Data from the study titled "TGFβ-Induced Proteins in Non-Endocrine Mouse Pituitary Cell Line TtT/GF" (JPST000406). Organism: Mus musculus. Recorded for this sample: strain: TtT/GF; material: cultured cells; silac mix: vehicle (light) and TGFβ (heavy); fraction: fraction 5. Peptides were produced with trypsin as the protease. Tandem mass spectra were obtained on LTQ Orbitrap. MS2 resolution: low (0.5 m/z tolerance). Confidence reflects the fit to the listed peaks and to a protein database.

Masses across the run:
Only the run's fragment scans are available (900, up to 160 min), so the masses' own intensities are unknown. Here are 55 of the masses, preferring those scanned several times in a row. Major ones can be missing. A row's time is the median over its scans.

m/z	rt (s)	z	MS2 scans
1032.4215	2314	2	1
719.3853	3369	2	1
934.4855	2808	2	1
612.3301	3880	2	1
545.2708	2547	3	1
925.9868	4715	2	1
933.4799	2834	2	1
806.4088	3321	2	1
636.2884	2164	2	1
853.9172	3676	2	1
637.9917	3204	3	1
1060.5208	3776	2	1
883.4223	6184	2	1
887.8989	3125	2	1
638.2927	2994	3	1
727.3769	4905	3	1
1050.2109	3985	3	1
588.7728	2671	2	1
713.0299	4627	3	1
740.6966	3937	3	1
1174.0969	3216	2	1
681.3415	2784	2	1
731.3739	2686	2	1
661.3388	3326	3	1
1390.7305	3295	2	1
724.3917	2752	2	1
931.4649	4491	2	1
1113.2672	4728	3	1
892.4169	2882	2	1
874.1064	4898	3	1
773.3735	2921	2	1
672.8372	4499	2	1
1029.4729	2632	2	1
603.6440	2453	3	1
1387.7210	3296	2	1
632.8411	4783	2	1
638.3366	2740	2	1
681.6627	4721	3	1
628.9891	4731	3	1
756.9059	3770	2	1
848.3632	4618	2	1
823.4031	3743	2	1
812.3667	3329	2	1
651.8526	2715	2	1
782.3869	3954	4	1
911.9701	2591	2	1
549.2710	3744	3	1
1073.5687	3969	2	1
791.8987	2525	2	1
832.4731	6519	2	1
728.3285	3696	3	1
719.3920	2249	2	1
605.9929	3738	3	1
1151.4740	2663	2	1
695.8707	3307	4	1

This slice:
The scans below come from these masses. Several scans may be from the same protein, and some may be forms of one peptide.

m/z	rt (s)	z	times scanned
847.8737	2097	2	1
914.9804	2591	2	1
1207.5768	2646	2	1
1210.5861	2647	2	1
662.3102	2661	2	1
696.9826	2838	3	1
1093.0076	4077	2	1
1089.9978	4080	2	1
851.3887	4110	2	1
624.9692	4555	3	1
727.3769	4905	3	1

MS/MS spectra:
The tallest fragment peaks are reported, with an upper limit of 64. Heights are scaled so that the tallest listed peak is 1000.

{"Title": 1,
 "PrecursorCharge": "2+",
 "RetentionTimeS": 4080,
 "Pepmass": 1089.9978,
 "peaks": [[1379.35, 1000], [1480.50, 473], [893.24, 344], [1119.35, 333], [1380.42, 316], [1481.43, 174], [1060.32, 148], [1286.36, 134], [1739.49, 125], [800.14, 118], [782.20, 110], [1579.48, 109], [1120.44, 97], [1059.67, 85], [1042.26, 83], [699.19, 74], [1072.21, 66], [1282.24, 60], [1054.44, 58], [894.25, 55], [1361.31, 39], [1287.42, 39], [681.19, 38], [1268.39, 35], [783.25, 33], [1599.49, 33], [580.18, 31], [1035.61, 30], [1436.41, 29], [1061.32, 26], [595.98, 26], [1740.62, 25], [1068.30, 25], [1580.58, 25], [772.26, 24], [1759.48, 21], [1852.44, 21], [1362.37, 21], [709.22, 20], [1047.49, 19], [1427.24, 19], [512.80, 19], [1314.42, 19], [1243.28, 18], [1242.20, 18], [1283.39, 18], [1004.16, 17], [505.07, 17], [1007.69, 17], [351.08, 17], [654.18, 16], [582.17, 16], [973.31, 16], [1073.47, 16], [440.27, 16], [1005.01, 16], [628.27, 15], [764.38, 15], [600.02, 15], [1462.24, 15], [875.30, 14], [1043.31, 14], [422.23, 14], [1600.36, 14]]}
Hits:
- APASLC(cam)VTPYPEPSEC(cam)SWK, 0.99
Peak annotations:
  580.18 y4
  681.19 b7-H2O
  699.19 b7
  709.22 y5
  772.26 a8
  782.20 b8-H2O
  783.25 b8-H2O M+1
  800.14 b8
  893.24 y7
  894.25 y7 M+1
  1042.26 b10-H2O
  1054.44 y18^2+
  1060.32 b10
  1061.32 b10 M+1
  1119.35 y9
  1120.44 y9 M+1
  1268.39 b12-H2O
  1282.24 y10
  1283.39 y10 M+1
  1286.36 b12
  1287.42 b12 M+1
  1361.31 y11-H2O
  1379.35 y11
  1380.42 y11 M+1
  1480.50 y12
  1481.43 y12 M+1
  1579.48 y13
  1580.58 y13 M+1
  1599.49 b15
  1600.36 b15 M+1
  1739.49 y14
  1740.62 y14 M+1
  1759.48 b16

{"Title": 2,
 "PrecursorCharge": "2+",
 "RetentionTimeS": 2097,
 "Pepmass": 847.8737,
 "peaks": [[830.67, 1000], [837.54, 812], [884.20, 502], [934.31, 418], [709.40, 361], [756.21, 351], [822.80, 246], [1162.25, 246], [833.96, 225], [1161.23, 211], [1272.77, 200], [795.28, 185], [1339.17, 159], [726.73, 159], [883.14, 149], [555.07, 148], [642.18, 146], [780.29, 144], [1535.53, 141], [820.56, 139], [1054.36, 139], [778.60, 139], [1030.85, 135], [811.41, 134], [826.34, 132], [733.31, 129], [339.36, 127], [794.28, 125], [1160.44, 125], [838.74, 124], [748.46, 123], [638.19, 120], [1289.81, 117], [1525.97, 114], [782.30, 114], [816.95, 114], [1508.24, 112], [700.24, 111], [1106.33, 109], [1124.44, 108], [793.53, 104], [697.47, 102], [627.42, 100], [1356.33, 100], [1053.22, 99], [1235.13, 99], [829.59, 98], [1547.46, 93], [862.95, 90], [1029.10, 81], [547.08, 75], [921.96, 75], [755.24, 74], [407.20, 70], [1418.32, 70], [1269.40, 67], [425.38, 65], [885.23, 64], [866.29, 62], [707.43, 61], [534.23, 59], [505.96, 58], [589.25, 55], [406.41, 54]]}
Hits:
- NYQQNYQNSESGEK(+6), 0.99
Peak annotations:
  505.96 a4
  534.23 b4
  555.07 y5
  642.18 y6
  709.40 y12^2+
  756.21 y7
  794.28 b6-NH3
  811.41 b6
  866.29 y8-H2O
  884.20 y8
  885.23 y8 M+1
  1053.22 b8
  1161.23 y10
  1269.40 b10
  1356.33 b11

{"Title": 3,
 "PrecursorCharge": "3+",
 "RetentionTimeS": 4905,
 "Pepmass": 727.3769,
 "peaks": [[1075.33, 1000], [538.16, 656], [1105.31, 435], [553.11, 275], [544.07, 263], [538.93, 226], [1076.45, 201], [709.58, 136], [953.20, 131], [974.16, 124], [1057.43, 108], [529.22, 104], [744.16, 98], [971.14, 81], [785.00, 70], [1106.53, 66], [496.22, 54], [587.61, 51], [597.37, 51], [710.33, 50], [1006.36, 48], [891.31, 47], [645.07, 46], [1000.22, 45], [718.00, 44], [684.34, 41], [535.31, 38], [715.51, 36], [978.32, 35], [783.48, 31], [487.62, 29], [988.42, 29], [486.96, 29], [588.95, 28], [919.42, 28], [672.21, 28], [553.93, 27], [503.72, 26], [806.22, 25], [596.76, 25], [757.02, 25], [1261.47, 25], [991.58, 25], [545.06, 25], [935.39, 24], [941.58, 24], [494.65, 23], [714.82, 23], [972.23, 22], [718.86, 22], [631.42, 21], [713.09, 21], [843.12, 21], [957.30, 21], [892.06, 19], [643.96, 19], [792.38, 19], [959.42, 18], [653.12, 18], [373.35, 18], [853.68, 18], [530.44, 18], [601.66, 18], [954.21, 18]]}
Hits:
- K(+6)PVTDC(cam)VISVPSFFTDAER(+6), 0.99
Peak annotations:
  496.22 y4
  503.72 b9^2+
  529.22 b5-H2O or y9-H2O^2+
  538.16 y9^2+
  544.07 b10-H2O^2+
  553.11 b10^2+
  587.61 y10^2+
  631.42 y11^2+
  744.16 y6
  806.22 b7
  919.42 b8
  978.32 y8
  988.42 b9-H2O
  1006.36 b9
  1057.43 y9-H2O
  1075.33 y9
  1076.45 y9 M+1
  1105.31 b10
  1261.47 y11

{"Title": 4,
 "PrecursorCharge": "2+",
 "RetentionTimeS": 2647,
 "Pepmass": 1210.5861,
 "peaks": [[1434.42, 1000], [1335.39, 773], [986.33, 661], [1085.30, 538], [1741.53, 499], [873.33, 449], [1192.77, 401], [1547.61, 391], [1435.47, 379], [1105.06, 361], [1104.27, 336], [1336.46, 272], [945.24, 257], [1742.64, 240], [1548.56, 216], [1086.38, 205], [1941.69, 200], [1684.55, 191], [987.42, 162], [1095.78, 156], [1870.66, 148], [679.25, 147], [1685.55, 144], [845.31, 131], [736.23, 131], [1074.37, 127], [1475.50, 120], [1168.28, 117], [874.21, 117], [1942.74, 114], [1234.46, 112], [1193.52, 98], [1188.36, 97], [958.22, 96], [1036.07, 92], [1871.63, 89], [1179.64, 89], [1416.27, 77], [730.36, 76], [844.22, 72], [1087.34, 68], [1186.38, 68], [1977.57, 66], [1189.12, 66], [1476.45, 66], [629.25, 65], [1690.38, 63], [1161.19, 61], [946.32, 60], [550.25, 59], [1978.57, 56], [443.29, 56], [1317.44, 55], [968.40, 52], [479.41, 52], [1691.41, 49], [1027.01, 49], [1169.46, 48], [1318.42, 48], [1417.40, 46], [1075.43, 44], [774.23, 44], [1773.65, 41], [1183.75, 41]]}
Hits:
- VLHEAEGHIVTC(cam)ETNTGEVYR(+6), 0.99
Peak annotations:
  443.29 y3
  550.25 b5
  629.25 y5
  679.25 b6
  730.36 y6
  736.23 b7
  774.23 y13^2+
  844.22 y7
  845.31 a8
  873.33 b8
  874.21 b8 M+1
  945.24 y8
  946.32 y8 M+1
  958.22 a9
  968.40 b9-H2O
  986.33 b9
  987.42 b9 M+1
  1027.01 y18-H2O^2+
  1036.07 y18^2+
  1074.37 y9
  1075.43 y9 M+1
  1085.30 b10
  1086.38 b10 M+1
  1104.27 y19^2+
  1161.19 y20^2+
  1168.28 b11-H2O
  1169.46 b11-H2O M+1
  1186.38 b11
  1234.46 y10
  1317.44 y11-H2O
  1335.39 y11
  1336.46 y11 M+1
  1416.27 y12-H2O
  1434.42 y12
  1435.47 y12 M+1
  1475.50 b13
  1476.45 b13 M+1
  1547.61 y13
  1548.56 y13 M+1
  1684.55 y14
  1685.55 y14 M+1
  1690.38 b15
  1691.41 b15 M+1
  1741.53 y15
  1742.64 y15 M+1
  1773.65 b16-H2O
  1870.66 y16
  1871.63 y16 M+1
  1941.69 y17
  1942.74 y17 M+1
  1977.57 b18
  1978.57 b18 M+1

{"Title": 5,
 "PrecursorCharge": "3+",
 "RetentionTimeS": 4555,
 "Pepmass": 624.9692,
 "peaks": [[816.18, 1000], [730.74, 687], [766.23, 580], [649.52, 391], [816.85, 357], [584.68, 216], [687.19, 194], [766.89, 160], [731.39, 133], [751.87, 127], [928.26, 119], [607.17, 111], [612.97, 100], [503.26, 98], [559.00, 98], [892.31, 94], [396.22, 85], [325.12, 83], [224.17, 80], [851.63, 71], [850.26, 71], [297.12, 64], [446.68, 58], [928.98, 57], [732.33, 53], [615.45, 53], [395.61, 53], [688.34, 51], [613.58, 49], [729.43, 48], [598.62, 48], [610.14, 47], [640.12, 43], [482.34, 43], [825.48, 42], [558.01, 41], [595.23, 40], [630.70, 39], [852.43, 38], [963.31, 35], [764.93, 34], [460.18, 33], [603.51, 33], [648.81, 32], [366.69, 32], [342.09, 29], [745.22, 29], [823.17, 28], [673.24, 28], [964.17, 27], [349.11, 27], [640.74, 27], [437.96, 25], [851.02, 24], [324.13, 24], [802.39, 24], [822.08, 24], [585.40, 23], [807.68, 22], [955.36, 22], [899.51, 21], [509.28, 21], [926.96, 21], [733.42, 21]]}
Hits:
- QNVAYEYLC(cam)HLEEAK(+6), 0.99
Peak annotations:
  224.17 y2
  324.13 b3-H2O
  325.12 b3-NH3
  342.09 b3
  396.22 b4-NH3
  446.68 y7^2+
  503.26 y8^2+
  584.68 y9^2+
  595.23 y5
  649.52 y10^2+
  687.19 b6-H2O or b11-H2O^2+
  730.74 y11^2+
  751.87 b12-H2O^2+
  766.23 y12^2+
  816.18 y13^2+
  816.85 b13-H2O^2+ or b13-NH3^2+
  825.48 b13^2+
  892.31 y7

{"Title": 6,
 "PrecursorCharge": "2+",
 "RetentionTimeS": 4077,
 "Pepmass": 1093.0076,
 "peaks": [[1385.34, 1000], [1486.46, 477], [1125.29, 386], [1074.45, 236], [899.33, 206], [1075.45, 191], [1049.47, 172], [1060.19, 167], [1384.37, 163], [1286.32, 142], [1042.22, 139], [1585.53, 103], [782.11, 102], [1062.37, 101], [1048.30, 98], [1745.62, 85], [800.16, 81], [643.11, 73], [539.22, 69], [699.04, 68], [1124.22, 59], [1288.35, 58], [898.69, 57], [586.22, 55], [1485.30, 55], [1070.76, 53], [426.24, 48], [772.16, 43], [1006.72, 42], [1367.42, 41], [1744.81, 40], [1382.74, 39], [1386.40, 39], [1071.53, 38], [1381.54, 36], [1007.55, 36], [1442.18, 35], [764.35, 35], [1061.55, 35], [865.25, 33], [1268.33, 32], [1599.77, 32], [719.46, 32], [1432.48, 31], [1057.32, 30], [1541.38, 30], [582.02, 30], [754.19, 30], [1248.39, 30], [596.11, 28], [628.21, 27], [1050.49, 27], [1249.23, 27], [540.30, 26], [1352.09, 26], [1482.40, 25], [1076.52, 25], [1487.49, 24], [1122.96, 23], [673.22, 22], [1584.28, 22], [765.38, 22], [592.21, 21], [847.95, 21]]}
Compared with scan 1, the neutral mass is about 6.02 Da heavier. The peaks in common include that scan's b7, b8, b10 and b12. Shifted by that mass: that scan's y4 to 586.22, y7 to 899.33, y9 to 1125.29, y10 to 1288.35, y11 to 1385.34.
Hits:
- APASLC(cam)VTPYPEPSEC(cam)SWK(+6), 0.99
Peak annotations:
  426.24 y3
  582.02 b6-H2O
  586.22 y4
  699.04 b7
  772.16 a8
  782.11 b8-H2O
  800.16 b8
  899.33 y7
  1042.22 b10-H2O
  1048.30 y18-H2O^2+
  1057.32 y18^2+
  1060.19 b10
  1125.29 y9
  1268.33 b12-H2O
  1286.32 b12
  1288.35 y10
  1367.42 y11-H2O
  1385.34 y11
  1386.40 y11 M+1
  1486.46 y12
  1487.49 y12 M+1
  1585.53 y13
  1745.62 y14

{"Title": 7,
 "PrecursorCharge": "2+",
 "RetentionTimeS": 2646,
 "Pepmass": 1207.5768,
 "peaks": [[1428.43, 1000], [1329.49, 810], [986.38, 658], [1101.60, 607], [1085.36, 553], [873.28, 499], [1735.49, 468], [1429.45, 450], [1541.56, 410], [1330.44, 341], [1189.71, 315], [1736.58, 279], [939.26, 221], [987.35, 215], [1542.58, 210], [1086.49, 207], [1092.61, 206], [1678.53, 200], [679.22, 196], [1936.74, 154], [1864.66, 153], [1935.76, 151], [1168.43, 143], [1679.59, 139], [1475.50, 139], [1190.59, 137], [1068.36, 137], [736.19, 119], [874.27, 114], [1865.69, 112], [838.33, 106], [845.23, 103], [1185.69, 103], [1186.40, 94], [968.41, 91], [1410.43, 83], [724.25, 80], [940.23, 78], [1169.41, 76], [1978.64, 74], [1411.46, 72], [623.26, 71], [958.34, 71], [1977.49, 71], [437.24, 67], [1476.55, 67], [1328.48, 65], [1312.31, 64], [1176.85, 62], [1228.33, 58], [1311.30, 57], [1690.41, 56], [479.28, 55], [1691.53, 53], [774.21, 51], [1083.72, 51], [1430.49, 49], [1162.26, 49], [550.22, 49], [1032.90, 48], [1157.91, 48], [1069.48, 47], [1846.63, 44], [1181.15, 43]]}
Relative to scan 4, the neutral mass is about 6.02 Da lighter. Recurring here: scan 4's b5, b6, b7, b8, b9, b10, b11 and b13. Shifted by that mass: scan 4's y3 to 437.24, y5 to 623.26, y6 to 724.25, y7 to 838.33, y8 to 939.26.
Hits:
- VLHEAEGHIVTC(cam)ETNTGEVYR, 0.99
Peak annotations:
  437.24 y3
  479.28 b4
  550.22 b5
  623.26 y5
  679.22 b6
  724.25 y6
  736.19 b7
  838.33 y7
  845.23 a8
  873.28 b8
  874.27 b8 M+1
  939.26 y8
  940.23 y8 M+1
  958.34 a9
  968.41 b9-H2O or y17^2+
  986.38 b9
  987.35 b9 M+1
  1032.90 y18^2+
  1068.36 y9
  1069.48 y9 M+1
  1085.36 b10
  1086.49 b10 M+1
  1092.61 y19-H2O^2+
  1101.60 y19^2+
  1157.91 y20^2+
  1168.43 b11-H2O
  1169.41 b11-H2O M+1
  1186.40 b11
  1228.33 y10
  1311.30 y11-H2O
  1312.31 y11-NH3
  1328.48 b12-H2O
  1329.49 y11
  1330.44 y11 M+1
  1410.43 y12-H2O
  1428.43 y12
  1429.45 y12 M+1
  1475.50 b13
  1476.55 b13 M+1
  1541.56 y13
  1542.58 y13 M+1
  1678.53 y14
  1679.59 y14 M+1
  1735.49 y15
  1736.58 y15 M+1
  1846.63 y16-H2O
  1864.66 y16
  1865.69 y16 M+1
  1935.76 y17
  1936.74 y17 M+1

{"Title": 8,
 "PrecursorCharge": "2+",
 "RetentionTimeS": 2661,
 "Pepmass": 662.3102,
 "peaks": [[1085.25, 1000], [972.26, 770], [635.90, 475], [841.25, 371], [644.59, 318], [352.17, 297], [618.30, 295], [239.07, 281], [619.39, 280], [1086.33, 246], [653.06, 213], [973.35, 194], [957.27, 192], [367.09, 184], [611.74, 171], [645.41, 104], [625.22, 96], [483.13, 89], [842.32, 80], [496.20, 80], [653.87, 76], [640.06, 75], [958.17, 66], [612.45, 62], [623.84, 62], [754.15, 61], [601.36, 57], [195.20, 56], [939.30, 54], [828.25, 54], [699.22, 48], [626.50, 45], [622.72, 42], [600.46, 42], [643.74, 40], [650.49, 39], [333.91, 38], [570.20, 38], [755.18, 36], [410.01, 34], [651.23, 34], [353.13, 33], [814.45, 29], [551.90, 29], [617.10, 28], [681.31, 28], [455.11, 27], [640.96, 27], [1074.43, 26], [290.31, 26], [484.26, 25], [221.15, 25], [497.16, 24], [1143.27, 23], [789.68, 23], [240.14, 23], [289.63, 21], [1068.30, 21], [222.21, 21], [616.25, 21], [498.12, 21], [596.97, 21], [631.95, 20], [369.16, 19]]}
Hits:
- THLMSEEEWR(+6), 0.99
Peak annotations:
  239.07 b2
  352.17 b3
  353.13 b3 M+1
  367.09 y2
  455.11 a4
  483.13 b4
  484.26 b4 M+1
  496.20 y3
  497.16 y3 M+1
  570.20 b5
  611.74 y9^2+
  625.22 y4
  653.06 precursor-H2O^2+
  681.31 b6-H2O
  699.22 b6
  754.15 y5
  755.18 y5 M+1
  828.25 b7
  841.25 y6
  842.32 y6 M+1
  939.30 b8-H2O
  957.27 b8
  958.17 b8 M+1
  972.26 y7
  973.35 y7 M+1
  1068.30 y8-NH3
  1085.25 y8
  1086.33 y8 M+1
  1143.27 b9

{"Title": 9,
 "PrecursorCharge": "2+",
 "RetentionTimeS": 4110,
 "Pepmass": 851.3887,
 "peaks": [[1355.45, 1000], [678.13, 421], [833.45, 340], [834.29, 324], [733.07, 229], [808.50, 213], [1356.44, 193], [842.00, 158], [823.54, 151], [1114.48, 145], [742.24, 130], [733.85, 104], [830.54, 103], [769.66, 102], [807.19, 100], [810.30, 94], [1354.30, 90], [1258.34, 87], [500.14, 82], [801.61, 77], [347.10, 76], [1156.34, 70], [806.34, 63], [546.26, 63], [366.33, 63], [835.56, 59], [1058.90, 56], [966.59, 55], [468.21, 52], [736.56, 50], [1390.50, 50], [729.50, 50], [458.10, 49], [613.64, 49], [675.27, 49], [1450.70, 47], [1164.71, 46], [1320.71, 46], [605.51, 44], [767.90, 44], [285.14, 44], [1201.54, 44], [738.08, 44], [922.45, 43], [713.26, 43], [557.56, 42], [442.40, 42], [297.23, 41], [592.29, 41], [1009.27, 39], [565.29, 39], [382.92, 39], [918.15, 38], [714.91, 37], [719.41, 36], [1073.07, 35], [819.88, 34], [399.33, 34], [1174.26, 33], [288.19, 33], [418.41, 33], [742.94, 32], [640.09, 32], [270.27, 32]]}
Hits:
- FAQPGSFEYEYAMR(+6), 0.99
Peak annotations:
  347.10 b3
  382.92 y3
  546.26 y4
  675.27 y5
  678.13 y11^2+
  742.24 y12^2+
  842.00 precursor-H2O^2+
  1009.27 b9-H2O
  1114.48 y8
  1156.34 b10
  1201.54 y9
  1258.34 y10
  1355.45 y11
  1356.44 y11 M+1
  1390.50 b12

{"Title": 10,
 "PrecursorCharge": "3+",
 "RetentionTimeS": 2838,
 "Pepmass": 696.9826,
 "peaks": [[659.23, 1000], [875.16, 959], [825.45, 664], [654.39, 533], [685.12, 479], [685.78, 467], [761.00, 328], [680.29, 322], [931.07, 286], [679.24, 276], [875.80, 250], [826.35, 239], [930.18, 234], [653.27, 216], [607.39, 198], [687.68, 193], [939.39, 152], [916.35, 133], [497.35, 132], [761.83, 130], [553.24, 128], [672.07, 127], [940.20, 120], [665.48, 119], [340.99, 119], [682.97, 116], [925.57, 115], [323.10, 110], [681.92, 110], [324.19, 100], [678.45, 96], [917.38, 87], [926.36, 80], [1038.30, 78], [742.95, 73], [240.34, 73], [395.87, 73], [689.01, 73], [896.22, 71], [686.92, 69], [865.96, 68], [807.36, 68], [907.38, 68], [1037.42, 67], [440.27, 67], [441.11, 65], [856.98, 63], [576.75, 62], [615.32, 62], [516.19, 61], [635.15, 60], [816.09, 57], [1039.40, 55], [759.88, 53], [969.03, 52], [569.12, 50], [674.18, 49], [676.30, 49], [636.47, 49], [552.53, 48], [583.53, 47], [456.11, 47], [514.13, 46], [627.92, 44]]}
Hits:
- NPEVEFC(cam)GYTTTHPSESK(+6), 0.99
Peak annotations:
  240.34 y2
  323.10 b3-H2O
  340.99 b3
  440.27 b4
  456.11 y4
  497.35 y9^2+
  553.24 y5
  569.12 b5
  607.39 y11^2+
  659.23 y17^3+
  678.45 y12-H2O^2+
  687.68 y12^2+
  761.00 y13^2+
  825.45 y14^2+
  875.16 y15^2+
  916.35 b8-NH3 or b16-H2O^2+
  925.57 b16^2+
  939.39 y16^2+
  969.03 b17^2+

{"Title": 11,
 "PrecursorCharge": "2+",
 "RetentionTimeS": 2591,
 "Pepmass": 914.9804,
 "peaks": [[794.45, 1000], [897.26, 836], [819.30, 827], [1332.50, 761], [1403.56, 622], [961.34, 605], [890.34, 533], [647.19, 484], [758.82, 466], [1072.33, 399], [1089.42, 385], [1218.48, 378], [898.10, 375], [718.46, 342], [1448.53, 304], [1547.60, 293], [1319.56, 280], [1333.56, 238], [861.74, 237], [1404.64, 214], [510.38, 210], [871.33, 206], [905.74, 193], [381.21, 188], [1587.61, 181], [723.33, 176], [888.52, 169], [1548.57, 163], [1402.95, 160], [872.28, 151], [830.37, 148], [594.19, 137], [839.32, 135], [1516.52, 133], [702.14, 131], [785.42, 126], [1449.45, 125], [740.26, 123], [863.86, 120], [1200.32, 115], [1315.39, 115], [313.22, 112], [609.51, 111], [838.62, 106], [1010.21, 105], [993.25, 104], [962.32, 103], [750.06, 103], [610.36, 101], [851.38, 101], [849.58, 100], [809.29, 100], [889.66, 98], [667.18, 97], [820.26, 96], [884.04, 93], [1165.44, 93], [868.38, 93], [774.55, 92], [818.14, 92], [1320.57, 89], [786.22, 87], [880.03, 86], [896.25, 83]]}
Hits:
- LQALANEQAATAHEVEK(+6), 0.99
Peak annotations:
  381.21 y3
  594.19 b6-NH3
  647.19 y5
  702.14 y13^2+
  718.46 y6
  723.33 b7-NH3
  740.26 b7
  758.82 y14^2+
  785.42 y15-H2O^2+
  794.45 y15^2+
  819.30 y7
  820.26 y7 M+1
  851.38 b8-NH3
  868.38 b8
  890.34 y8
  905.74 precursor-H2O^2+
  961.34 y9
  962.32 y9 M+1
  1089.42 y10
  1165.44 b12-NH3
  1218.48 y11
  1319.56 b13
  1320.57 b13 M+1
  1332.50 y12
  1333.56 y12 M+1
  1403.56 y13
  1404.64 y13 M+1
  1448.53 b14
  1449.45 b14 M+1
  1516.52 y14
  1547.60 b15
  1548.57 b15 M+1
  1587.61 y15

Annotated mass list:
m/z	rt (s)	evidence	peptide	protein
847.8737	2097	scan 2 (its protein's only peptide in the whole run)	NYQQNYQNSESGEK(+6)	Ybx1 (rests on one peptide)
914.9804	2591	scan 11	LQALANEQAATAHEVEK(+6)	Ktn1
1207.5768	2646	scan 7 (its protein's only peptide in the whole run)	VLHEAEGHIVTC(cam)ETNTGEVYR	Snrpd3 (rests on one peptide)
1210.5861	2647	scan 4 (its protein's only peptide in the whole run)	VLHEAEGHIVTC(cam)ETNTGEVYR(+6)	Snrpd3 (rests on one peptide)
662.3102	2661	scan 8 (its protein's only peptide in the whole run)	THLMSEEEWR(+6)	Cks2 (rests on one peptide)
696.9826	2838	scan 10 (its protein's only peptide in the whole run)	NPEVEFC(cam)GYTTTHPSESK(+6)	Polr1d (rests on one peptide)
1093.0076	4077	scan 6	APASLC(cam)VTPYPEPSEC(cam)SWK(+6)	Vars1
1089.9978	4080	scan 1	APASLC(cam)VTPYPEPSEC(cam)SWK	Vars1
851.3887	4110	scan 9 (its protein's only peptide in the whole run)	FAQPGSFEYEYAMR(+6)	Nono (rests on one peptide)
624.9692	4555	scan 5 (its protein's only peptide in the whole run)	QNVAYEYLC(cam)HLEEAK(+6)	Iqgap1 (rests on one peptide)
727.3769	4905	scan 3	K(+6)PVTDC(cam)VISVPSFFTDAER(+6)	Hsph1